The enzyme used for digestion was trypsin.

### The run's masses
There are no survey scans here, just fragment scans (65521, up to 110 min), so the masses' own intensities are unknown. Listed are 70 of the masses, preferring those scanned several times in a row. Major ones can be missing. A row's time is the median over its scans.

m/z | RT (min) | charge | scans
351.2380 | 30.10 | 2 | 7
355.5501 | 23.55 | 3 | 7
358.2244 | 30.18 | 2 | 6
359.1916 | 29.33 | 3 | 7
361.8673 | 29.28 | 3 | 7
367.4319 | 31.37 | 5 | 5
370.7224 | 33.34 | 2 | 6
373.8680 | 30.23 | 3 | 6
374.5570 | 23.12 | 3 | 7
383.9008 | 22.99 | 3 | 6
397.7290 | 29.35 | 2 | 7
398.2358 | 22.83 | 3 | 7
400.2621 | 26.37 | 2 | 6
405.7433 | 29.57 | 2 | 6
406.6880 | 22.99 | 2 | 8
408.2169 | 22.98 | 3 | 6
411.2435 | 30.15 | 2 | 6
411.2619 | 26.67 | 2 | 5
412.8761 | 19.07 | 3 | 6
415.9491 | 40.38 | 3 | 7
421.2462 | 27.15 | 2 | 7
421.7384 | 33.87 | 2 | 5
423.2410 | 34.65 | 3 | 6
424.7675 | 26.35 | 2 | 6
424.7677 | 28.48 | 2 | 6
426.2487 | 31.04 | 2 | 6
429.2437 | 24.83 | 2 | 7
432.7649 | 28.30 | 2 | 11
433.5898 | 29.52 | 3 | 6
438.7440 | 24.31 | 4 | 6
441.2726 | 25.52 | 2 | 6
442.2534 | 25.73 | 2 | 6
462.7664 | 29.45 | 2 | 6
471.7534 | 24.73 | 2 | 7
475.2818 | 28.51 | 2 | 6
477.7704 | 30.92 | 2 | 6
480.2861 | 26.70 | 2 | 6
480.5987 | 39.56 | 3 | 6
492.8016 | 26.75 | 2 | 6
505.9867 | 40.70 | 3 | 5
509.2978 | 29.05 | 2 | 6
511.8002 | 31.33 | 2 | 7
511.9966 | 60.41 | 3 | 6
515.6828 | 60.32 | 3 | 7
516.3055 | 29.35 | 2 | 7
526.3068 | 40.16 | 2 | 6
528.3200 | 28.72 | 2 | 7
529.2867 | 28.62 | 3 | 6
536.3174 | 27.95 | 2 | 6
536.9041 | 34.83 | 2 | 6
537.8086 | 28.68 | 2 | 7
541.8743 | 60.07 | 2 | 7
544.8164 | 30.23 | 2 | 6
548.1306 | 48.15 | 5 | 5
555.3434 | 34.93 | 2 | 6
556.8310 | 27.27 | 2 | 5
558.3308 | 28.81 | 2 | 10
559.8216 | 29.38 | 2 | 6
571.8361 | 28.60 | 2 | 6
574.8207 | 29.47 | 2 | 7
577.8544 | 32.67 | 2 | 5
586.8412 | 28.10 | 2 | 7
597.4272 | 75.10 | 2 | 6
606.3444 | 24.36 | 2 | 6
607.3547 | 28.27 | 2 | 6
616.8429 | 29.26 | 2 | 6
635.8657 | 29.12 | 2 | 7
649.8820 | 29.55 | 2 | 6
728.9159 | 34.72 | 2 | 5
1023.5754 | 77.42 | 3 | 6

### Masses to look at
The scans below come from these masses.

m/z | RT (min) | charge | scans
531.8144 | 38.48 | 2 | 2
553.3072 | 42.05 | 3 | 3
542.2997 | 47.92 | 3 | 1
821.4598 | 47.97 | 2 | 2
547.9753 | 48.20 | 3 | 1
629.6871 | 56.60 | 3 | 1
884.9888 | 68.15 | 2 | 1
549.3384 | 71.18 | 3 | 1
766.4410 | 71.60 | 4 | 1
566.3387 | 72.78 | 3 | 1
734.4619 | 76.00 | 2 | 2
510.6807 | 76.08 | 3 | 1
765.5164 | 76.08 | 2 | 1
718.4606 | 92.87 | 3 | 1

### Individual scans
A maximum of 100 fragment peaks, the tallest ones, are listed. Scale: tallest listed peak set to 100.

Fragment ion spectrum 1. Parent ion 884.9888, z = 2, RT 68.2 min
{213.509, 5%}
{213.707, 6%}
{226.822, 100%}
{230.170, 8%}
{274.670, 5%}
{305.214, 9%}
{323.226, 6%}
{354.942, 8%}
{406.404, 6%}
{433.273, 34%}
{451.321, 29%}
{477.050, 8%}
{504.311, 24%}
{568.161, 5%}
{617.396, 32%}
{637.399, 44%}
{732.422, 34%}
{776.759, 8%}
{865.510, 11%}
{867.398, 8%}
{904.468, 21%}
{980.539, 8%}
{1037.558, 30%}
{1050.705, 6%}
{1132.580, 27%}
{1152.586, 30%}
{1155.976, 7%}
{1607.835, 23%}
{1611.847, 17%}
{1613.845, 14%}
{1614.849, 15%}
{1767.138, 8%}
Fragment matches: 451.321 y1; 637.399 y2; 865.510 y4; 980.539 y5; 1037.558 y6; 1152.586 y7; 433.273 b1; 504.311 b2; 617.396 b3; 732.422 b4; 904.468 b6; 1132.580 b8; 305.214 cleaved tag
Match: (tmtpro)-QAIN(deam)GDLDWK(tmtpro)
Conf.: very high, 99%

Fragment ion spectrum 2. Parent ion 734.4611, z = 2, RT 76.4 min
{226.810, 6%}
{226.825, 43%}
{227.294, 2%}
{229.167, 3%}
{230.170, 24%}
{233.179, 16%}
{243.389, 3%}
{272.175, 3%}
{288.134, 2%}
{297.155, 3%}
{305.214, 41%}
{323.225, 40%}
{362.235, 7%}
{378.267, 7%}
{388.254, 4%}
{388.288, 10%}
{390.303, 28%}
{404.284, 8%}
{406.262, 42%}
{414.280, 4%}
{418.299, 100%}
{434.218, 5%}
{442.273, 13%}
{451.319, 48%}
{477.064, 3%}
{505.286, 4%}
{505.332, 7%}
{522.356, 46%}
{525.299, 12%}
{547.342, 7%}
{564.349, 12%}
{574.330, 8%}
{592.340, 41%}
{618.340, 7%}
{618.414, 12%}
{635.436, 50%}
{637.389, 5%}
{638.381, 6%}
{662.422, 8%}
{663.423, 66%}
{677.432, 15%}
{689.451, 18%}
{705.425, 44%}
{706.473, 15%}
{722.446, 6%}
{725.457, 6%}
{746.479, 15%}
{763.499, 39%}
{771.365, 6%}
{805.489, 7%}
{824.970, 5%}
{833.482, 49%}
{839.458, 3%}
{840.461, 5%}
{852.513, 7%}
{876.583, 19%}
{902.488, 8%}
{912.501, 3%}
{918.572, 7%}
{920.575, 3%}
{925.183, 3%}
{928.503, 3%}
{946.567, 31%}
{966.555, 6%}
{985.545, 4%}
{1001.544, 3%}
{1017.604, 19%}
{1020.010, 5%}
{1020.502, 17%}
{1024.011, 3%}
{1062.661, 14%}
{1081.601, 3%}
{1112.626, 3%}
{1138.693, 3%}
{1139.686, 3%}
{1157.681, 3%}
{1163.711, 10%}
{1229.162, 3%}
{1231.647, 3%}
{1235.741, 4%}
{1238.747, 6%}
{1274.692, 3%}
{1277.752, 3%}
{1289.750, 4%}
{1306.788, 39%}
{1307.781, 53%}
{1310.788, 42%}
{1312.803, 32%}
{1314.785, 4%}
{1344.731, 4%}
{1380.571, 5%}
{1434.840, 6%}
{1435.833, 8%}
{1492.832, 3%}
Fragment matches: 451.319 y1; 522.356 y2; 635.436 y3; 763.499 y4; 876.583 y5; 1062.661 y6; 406.262 b1; 592.340 b2; 705.425 b3; 833.482 b4; 946.567 b5; 1017.604 b6; 505.332 y2-NH3; 618.414 y3-NH3; 746.479 y4-NH3; 574.330 b2-H2O; 378.267 a1; 564.349 a2; 677.432 a3; 805.489 a4; 918.572 a5; 725.457 precursor-H2O++; 305.214 cleaved tag
Match: (tmtpro)-TWIQLAK(tmtpro)
Conf.: very high, 99%

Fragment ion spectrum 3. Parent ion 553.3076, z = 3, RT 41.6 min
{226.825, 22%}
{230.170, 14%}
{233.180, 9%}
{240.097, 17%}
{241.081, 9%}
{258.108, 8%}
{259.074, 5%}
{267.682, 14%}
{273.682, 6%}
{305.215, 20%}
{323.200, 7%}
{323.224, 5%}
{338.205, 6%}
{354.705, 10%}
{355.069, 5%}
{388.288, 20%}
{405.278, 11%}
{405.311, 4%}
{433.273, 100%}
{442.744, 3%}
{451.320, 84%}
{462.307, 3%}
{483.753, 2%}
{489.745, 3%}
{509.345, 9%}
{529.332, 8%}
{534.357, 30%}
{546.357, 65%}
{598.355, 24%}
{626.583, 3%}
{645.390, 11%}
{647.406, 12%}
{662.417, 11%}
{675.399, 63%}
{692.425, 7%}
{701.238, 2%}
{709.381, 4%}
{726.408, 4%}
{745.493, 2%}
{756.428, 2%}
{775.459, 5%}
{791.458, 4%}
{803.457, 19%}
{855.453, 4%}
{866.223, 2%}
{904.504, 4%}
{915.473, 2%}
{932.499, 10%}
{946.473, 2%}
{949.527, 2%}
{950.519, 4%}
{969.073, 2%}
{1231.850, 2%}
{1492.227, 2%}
Fragment matches: 451.320 y1; 598.355 y2; 726.408 y3; 855.453 y4; 433.273 b1; 546.357 b2; 675.399 b3; 803.457 b4; 932.499 b5; 534.357 y2-CH4SO; 662.417 y3-CH4SO; 709.381 y3-NH3; 791.458 y4-CH4SO; 483.753 y5-NH3++; 529.332 b2-NH3; 915.473 b5-NH3; 405.278 a1; 647.406 a3; 775.459 a4; 904.504 a5; 240.097 internal EQ-H2O; 258.108 internal EQ; 305.215 cleaved tag
Match: (tmtpro)-QLEQEQM(ox)K(tmtpro)
Conf.: very high, 99%

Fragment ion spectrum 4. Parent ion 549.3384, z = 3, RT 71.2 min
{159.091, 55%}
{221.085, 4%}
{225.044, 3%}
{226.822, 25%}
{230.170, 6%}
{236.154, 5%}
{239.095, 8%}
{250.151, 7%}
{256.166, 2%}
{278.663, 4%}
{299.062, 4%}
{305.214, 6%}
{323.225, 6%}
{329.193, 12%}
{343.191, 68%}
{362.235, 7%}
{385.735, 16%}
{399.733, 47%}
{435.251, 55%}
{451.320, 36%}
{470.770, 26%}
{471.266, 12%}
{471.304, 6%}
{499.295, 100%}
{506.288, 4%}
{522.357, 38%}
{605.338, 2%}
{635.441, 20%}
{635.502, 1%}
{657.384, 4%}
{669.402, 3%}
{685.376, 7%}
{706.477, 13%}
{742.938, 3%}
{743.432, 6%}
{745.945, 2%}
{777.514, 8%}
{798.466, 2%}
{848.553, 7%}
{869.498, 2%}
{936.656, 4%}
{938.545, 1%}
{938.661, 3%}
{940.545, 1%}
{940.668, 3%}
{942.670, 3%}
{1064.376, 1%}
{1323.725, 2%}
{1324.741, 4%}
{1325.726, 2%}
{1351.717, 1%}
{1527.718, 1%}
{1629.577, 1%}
Fragment matches: 451.320 y1; 522.357 y2; 635.441 y3; 706.477 y4; 777.514 y5; 848.553 y6; 362.235 b1; 499.295 b2; 250.151 b2++; 685.376 b3; 343.191 b3++; 399.733 b4++; 869.498 b5; 435.251 b5++; 470.770 b6++; 506.288 b7++; 471.304 a2; 657.384 a3; 256.166 internal LAA; 159.091 imm. W; 305.214 cleaved tag
Match: (tmtpro)-GHWLAAALAK(tmtpro)
Conf.: very high, 99%

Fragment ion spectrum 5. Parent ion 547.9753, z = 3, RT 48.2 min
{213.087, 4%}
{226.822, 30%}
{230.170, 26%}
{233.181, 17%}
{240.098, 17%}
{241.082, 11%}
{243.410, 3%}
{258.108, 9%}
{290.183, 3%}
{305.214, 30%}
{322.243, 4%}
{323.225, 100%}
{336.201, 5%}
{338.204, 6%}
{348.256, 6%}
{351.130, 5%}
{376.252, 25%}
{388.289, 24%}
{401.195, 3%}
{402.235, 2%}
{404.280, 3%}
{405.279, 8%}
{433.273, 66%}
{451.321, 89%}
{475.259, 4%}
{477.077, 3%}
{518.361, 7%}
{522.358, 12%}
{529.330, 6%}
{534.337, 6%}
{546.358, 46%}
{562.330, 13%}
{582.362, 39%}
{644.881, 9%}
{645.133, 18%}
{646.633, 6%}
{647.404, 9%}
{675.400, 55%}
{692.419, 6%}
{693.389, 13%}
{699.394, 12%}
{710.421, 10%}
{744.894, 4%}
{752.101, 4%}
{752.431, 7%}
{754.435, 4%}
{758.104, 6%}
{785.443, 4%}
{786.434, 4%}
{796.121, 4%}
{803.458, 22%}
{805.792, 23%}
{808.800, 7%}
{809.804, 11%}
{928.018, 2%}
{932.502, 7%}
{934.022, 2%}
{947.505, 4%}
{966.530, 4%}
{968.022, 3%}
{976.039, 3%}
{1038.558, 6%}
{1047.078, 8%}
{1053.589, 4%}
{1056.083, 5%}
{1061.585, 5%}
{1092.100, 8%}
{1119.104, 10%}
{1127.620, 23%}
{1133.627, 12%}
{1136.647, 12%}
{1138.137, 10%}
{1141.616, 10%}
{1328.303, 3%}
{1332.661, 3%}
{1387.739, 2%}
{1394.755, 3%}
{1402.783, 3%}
Relative to scan 3, the neutral mass is about 16.00 Da lighter. The peaks in common include scan 3's b1, b2, b3, b4, b5 and y1. Shifted by that mass: that scan's y2 to 582.362, y3 to 710.421.
Fragment matches: 451.321 y1; 582.362 y2; 710.421 y3; 433.273 b1; 546.358 b2; 675.400 b3; 803.458 b4; 932.502 b5; 693.389 y3-NH3; 475.259 y5-H2O++; 529.330 b2-NH3; 785.443 b4-H2O; 786.434 b4-NH3; 405.279 a1; 518.361 a2; 647.404 a3; 305.214 cleaved tag
Match: (tmtpro)-QLEQEQMK(tmtpro)
Conf.: very high, 99%

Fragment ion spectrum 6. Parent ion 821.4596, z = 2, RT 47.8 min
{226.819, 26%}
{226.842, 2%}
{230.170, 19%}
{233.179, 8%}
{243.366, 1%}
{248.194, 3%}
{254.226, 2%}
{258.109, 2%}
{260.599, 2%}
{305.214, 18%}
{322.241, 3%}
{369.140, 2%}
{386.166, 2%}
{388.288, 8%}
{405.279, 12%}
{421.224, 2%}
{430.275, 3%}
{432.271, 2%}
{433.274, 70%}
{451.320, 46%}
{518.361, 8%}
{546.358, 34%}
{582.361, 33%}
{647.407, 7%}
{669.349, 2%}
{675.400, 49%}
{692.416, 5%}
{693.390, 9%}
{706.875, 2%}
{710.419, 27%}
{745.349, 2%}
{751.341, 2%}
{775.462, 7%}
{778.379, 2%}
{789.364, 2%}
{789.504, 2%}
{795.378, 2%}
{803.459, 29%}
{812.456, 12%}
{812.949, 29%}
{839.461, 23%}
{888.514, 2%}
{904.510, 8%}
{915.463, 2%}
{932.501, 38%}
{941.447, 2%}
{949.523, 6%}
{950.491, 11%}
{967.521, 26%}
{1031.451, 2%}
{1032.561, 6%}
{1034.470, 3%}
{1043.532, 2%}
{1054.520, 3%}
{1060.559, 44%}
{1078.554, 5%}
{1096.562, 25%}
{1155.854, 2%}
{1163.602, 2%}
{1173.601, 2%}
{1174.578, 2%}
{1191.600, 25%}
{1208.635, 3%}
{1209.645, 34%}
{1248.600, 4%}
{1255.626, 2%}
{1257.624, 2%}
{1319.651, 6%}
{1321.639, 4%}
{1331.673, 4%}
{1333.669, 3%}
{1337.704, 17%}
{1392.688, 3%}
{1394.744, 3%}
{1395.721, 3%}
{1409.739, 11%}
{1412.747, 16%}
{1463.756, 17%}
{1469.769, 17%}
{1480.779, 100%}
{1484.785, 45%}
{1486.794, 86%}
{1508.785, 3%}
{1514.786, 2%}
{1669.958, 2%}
Same neutral mass as scan 5, in a different charge state and at about the same time. The peaks in common include that scan's b1, b2, b3, b4, b5, y1, y2 and y3.
Fragment matches: 451.320 y1; 582.361 y2; 710.419 y3; 839.461 y4; 967.521 y5; 1096.562 y6; 1209.645 y7; 433.274 b1; 546.358 b2; 675.400 b3; 803.459 b4; 932.501 b5; 1060.559 b6; 1191.600 b7; 693.390 y3-NH3; 950.491 y5-NH3; 1078.554 y6-H2O; 1043.532 b6-NH3; 1174.578 b7-NH3; 405.279 a1; 518.361 a2; 647.407 a3; 775.462 a4; 904.510 a5; 1032.561 a6; 1163.602 a7; 812.456 precursor-H2O++; 812.949 precursor-NH3++; 258.109 internal EQ; 386.166 internal QEQ; 305.214 cleaved tag
Match: (tmtpro)-QLEQEQMK(tmtpro)
Conf.: very high, 99%

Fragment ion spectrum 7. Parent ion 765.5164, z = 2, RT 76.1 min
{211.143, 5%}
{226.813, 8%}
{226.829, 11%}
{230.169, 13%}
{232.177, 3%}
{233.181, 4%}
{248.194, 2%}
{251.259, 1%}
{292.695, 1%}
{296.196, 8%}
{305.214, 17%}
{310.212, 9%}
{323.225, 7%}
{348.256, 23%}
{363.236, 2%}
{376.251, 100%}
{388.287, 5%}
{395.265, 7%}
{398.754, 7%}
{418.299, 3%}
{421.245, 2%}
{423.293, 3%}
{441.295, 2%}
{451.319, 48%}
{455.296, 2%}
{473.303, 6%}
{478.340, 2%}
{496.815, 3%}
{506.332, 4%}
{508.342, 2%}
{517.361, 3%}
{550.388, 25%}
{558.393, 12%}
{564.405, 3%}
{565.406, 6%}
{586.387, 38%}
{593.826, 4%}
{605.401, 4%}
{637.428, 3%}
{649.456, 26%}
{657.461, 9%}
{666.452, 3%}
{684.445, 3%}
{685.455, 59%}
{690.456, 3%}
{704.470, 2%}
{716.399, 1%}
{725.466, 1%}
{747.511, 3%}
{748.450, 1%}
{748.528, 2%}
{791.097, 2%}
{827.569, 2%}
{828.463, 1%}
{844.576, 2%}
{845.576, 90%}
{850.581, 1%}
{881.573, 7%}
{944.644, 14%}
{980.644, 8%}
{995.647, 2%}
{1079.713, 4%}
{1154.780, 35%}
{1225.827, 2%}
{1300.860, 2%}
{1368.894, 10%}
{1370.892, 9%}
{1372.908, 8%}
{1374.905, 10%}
Fragment matches: 451.319 y1; 550.388 y2; 649.456 y3; 748.528 y4; 845.576 y5; 423.293 y5++; 944.644 y6; 1154.780 y8; 376.251 b1; 473.303 b2; 586.387 b3; 685.455 b4; 881.573 b6; 980.644 b7; 1079.713 b8; 455.296 b2-H2O; 348.256 a1; 558.393 a3; 657.461 a4; 211.143 internal PI; 296.196 internal VPV; 310.212 internal PIV; 395.265 internal VPVV; 506.332 internal PIVPV; 605.401 internal PIVPVV; 305.214 cleaved tag
Match: (tmtpro)-APIVPVVVK(tmtpro)
Conf.: moderate, 80%
Competing matches: (tmtpro)-APLVPVVVK(tmtpro) (very low, 20%)

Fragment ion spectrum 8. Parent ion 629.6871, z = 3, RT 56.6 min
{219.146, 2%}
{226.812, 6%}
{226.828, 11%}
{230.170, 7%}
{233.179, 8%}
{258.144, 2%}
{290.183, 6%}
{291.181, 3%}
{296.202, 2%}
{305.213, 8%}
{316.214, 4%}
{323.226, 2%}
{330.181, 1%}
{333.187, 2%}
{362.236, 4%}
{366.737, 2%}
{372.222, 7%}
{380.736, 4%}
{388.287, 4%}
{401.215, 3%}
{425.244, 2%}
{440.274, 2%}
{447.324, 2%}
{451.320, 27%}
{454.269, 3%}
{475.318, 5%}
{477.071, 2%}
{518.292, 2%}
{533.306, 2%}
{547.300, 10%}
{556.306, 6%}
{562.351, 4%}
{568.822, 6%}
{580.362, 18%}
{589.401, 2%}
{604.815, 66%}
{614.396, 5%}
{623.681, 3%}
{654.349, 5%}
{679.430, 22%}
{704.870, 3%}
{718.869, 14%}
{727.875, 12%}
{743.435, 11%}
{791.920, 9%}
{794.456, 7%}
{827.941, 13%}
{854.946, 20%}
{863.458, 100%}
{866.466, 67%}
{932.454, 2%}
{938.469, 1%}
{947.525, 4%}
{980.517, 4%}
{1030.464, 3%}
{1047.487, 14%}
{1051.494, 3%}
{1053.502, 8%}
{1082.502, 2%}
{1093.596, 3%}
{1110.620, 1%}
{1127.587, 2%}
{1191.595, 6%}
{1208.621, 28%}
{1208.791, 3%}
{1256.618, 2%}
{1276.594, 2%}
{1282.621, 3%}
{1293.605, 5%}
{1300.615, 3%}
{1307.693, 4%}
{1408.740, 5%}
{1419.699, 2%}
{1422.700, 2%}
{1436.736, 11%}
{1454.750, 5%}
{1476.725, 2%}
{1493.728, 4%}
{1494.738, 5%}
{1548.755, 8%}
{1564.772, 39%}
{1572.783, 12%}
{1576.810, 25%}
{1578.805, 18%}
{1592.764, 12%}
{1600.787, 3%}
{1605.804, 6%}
Fragment matches: 451.320 y1; 580.362 y2; 679.430 y3; 794.456 y4; 980.517 y6; 1127.587 y7; 362.236 b1; 475.318 b2; 316.214 b3++; 380.736 b4++; 454.269 b5++; 1093.596 b7; 547.300 b7++; 1208.621 b8; 604.815 b8++; 1307.693 b9; 654.349 b9++; 1436.736 b10; 718.869 b10++; 562.351 y2-H2O; 614.396 b3-NH3; 743.435 b4-NH3; 372.222 b4-NH3++; 947.525 b6-NH3; 1191.595 b8-NH3; 1419.699 b10-NH3; 447.324 a2; 1408.740 a10; 623.681 precursor-H2O+++; 305.213 cleaved tag
Match: (tmtpro)-GIREFGEDVEK(tmtpro)
Conf.: very high, 99%

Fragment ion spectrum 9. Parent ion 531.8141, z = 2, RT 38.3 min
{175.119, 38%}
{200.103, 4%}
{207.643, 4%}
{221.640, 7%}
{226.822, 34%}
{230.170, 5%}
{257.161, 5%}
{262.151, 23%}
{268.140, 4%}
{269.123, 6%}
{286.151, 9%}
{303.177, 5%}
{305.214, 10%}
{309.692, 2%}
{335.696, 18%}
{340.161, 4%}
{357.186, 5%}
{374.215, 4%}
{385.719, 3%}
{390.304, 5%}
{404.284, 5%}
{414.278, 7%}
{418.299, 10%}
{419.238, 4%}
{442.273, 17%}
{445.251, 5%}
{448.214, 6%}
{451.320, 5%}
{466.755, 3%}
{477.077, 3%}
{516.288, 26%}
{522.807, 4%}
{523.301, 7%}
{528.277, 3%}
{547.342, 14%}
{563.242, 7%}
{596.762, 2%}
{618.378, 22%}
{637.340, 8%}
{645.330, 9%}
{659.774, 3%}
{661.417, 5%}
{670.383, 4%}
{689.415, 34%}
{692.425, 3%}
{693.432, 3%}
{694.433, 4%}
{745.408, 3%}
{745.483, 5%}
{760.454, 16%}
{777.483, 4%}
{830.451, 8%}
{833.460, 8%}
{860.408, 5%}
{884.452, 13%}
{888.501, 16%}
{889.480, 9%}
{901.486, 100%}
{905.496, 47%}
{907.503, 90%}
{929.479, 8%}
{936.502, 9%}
Fragment matches: 175.119 y1; 303.177 y2; 374.215 y3; 445.251 y4; 516.288 y5; 645.330 y6; 418.299 b1; 547.342 b2; 618.378 b3; 689.415 b4; 760.454 b5; 888.501 b6; 286.151 y2-NH3; 357.186 y3-NH3; 390.304 a1; 661.417 a4; 522.807 precursor-H2O++; 523.301 precursor-NH3++; 305.214 cleaved tag
Match: (tmtpro)-LEAAAQR
Conf.: high, 90%

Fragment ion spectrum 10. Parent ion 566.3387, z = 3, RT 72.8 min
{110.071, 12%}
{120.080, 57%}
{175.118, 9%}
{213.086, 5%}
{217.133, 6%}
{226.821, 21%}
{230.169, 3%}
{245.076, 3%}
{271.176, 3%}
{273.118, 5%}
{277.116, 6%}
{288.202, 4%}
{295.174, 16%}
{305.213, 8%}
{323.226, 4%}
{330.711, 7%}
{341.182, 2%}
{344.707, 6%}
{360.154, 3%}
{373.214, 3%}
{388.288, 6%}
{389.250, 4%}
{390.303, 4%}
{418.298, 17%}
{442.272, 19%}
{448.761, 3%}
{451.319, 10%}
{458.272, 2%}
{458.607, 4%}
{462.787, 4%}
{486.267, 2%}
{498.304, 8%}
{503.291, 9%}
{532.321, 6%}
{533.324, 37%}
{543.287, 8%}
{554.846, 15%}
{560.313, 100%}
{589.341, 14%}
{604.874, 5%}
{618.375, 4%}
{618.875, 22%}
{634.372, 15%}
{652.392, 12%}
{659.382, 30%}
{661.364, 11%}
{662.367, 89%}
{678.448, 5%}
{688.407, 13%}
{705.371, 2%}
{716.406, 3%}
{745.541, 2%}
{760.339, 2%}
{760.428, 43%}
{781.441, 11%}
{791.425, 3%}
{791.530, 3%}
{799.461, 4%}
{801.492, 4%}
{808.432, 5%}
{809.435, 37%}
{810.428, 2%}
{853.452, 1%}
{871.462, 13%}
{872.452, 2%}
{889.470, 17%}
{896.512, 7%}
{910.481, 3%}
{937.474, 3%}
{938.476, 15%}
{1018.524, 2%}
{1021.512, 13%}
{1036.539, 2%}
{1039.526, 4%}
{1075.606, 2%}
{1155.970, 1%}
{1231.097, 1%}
Fragment matches: 451.319 y1; 652.392 y3; 799.461 y4; 896.512 y5; 448.761 y5++; 442.272 b1; 589.341 b2; 295.174 b2++; 688.407 b3; 344.707 b3++; 801.492 b4; 110.071 imm. H; 120.080 imm. F; 305.213 cleaved tag
Match: (tmtpro)-HFVIPFSNK(tmtpro)
Conf.: very high, 99%

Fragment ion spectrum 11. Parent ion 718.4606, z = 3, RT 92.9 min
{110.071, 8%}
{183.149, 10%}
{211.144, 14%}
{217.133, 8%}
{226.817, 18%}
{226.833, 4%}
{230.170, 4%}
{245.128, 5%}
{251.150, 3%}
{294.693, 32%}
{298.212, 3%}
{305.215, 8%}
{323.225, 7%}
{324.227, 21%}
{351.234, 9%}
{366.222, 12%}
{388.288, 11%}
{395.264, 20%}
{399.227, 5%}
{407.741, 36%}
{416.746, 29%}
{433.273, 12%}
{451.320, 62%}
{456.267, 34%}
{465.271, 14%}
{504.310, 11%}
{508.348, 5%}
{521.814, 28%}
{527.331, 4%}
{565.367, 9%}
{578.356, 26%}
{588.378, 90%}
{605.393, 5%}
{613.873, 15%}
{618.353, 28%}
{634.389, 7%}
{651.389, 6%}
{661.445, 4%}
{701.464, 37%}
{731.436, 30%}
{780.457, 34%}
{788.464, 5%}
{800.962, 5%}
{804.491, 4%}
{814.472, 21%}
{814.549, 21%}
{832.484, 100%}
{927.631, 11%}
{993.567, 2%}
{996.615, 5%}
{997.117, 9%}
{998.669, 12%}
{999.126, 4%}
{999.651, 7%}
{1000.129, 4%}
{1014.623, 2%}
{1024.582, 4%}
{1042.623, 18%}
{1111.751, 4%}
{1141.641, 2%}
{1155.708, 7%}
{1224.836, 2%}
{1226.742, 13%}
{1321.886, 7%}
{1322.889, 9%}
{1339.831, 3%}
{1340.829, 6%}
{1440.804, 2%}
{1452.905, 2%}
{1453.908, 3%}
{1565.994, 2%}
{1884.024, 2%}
Fragment matches: 451.320 y1; 588.378 y2; 294.693 y2++; 701.464 y3; 351.234 y3++; 814.549 y4; 927.631 y5; 998.669 y6; 1111.751 y7; 1224.836 y8; 1321.886 y9; 661.445 y9++; 433.273 b1; 504.310 b2; 618.353 b3; 731.436 b4; 832.484 b5; 1042.623 b7; 1155.708 b8; 1226.742 b9; 1339.831 b10; 1452.905 b11; 1565.994 b12; 814.472 b5-H2O; 804.491 a5; 1014.623 a7; 183.149 internal PL-CO; 211.144 internal PL; 251.150 internal LH; 298.212 internal LLA; 324.227 internal PLL; 395.264 internal PLLA; 508.348 internal PLLAI; 110.071 imm. H; 305.215 cleaved tag; 1322.889 y9 iso1; 1453.908 b11 iso1
Match: (tmtpro)-QANLTPLLAILLHK(tmtpro)
Conf.: very high, 99%

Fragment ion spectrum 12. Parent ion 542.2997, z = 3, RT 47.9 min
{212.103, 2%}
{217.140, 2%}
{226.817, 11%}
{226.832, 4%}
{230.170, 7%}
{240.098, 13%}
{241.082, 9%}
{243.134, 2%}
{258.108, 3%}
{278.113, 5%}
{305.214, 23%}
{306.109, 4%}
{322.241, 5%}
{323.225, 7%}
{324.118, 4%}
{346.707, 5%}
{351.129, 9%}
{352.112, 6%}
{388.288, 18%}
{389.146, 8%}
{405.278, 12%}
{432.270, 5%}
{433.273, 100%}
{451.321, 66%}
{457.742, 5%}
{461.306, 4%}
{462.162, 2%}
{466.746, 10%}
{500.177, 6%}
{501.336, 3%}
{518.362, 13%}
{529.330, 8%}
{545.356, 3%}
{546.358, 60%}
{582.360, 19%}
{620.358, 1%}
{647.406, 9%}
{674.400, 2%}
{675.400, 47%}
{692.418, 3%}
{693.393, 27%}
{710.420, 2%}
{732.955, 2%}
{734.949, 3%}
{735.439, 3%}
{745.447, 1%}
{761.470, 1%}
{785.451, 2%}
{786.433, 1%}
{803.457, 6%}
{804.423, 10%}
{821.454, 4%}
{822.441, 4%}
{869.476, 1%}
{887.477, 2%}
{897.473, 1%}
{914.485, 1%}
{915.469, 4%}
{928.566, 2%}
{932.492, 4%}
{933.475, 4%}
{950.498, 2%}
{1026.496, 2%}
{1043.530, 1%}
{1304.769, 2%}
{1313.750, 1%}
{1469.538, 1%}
Relative to scan 5, the neutral mass is about 17.03 Da lighter. Shared peaks include that scan's b1, b2, b3, b4, y1 and y2. Shifted by that mass: scan 5's y3 to 693.393.
Fragment matches: 451.321 y1; 582.360 y2; 693.393 y3; 822.441 y4; 950.498 y5; 433.273 b1; 546.358 b2; 675.400 b3; 803.457 b4; 1043.530 b6; 804.423 y4-H2O; 933.475 y5-NH3; 466.746 y5-H2O++; 529.330 b2-NH3; 785.451 b4-H2O; 786.433 b4-NH3; 914.485 b5-H2O; 915.469 b5-NH3; 405.278 a1; 518.362 a2; 647.406 a3; 240.098 internal EQ-H2O; 241.082 internal EQ(-nh3); 243.134 internal LE; 258.108 internal EQ; 305.214 cleaved tag
Match: (tmtpro)-QLEQEQ(-nh3)MK(tmtpro)
Conf.: low, 60%

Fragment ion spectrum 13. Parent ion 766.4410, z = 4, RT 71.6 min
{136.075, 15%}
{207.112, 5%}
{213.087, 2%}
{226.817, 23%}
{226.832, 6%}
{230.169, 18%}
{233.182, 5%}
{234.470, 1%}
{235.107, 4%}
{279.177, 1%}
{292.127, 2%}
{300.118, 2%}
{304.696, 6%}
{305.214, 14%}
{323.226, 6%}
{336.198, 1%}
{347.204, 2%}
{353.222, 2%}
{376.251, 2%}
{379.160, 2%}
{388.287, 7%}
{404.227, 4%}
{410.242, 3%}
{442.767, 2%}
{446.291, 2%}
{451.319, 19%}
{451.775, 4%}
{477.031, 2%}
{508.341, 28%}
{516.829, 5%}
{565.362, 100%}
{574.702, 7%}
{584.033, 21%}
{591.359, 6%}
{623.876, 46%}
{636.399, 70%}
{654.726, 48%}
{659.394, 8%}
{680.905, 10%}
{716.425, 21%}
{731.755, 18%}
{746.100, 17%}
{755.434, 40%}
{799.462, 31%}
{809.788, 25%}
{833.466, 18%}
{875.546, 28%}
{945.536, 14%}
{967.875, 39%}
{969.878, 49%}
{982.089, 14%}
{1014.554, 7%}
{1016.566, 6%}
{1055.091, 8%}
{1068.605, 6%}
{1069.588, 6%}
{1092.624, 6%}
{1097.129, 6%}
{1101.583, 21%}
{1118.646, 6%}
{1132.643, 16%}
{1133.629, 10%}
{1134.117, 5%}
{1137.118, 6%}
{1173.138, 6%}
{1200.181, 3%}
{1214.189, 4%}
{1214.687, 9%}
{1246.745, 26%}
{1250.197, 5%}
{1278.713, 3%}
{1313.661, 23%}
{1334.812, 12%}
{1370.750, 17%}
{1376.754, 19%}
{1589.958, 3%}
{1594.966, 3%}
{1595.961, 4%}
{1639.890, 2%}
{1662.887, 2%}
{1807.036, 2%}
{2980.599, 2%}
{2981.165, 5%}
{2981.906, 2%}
Fragment matches: 451.319 y1; 508.341 y2; 565.362 y3; 636.399 y4; 799.462 y5; 1014.554 y8; 1101.583 y9; 1313.661 y11; 304.696 b2++; 353.222 b3++; 516.829 b6++; 1246.745 b8; 623.876 b8++; 659.394 b9++; 875.546 b10++; 584.033 b10+++; 654.726 b12+++; 1097.129 b15++; 731.755 b15+++; 1132.643 b16++; 755.434 b16+++; 1214.189 b17++; 809.788 b17+++; 833.466 b18+++; 591.359 b2-NH3; 451.775 b5-NH3++; 207.112 internal AY-CO; 213.087 internal PD; 235.107 internal AY; 292.127 internal GAY; 300.118 internal PDS; 379.160 internal SGAY; 716.425 internal DAK(tmtpro)P; 136.075 imm. Y; 305.214 cleaved tag; 1214.687 b17++ iso1
Match: (tmtpro)-FRPLTLVDAK(tmtpro)PDSSGAYAGGK(tmtpro)
Conf.: very high, 99%

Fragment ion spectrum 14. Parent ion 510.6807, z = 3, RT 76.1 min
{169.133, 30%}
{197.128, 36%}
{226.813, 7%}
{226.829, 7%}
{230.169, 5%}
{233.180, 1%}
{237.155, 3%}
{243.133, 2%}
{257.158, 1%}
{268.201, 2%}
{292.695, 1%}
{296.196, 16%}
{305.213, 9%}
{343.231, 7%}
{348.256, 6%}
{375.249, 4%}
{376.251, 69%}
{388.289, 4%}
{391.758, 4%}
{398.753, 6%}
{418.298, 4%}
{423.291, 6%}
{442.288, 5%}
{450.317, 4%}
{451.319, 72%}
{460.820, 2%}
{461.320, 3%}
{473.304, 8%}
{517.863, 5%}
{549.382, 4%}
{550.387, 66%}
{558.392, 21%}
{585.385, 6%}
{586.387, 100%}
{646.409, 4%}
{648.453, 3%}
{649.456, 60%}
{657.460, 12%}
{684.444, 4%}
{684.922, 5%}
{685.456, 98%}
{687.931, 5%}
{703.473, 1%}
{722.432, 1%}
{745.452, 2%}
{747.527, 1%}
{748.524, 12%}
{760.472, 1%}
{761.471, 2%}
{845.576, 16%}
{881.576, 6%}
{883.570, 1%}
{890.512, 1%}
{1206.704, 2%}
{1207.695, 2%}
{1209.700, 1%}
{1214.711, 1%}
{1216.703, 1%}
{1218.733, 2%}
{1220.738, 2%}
Fragment matches: 451.319 y1; 550.387 y2; 649.456 y3; 748.524 y4; 845.576 y5; 423.291 y5++; 376.251 b1; 473.304 b2; 586.387 b3; 685.456 b4; 881.576 b6; 348.256 a1; 558.392 a3; 657.460 a4; 169.133 internal VP-CO; 197.128 internal VP; 296.196 internal VPV; 305.213 cleaved tag
Match: (tmtpro)-APIVPVVVK(tmtpro)
Conf.: moderate, 80%
Competing matches: (tmtpro)-APLVPVVVK(tmtpro) (very low, 20%)

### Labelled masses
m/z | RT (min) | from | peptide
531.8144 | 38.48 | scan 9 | (tmtpro)-LEAAAQR
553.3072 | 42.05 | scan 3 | (tmtpro)-QLEQEQM(ox)K(tmtpro)
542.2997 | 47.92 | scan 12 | (tmtpro)-QLEQEQ(-nh3)MK(tmtpro) (uncertain)
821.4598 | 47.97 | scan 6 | (tmtpro)-QLEQEQMK(tmtpro)
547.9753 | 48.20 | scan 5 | (tmtpro)-QLEQEQMK(tmtpro)
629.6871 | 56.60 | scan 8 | (tmtpro)-GIREFGEDVEK(tmtpro)
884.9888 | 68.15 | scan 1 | (tmtpro)-QAIN(deam)GDLDWK(tmtpro)
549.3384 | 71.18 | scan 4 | (tmtpro)-GHWLAAALAK(tmtpro)
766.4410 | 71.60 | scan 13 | (tmtpro)-FRPLTLVDAK(tmtpro)PDSSGAYAGGK(tmtpro)
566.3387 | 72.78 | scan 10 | (tmtpro)-HFVIPFSNK(tmtpro)
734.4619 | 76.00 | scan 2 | (tmtpro)-TWIQLAK(tmtpro)
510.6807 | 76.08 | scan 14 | (tmtpro)-APIVPVVVK(tmtpro) (I or L uncertain)
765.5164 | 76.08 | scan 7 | (tmtpro)-APIVPVVVK(tmtpro) (I or L uncertain)
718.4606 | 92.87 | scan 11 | (tmtpro)-QANLTPLLAILLHK(tmtpro)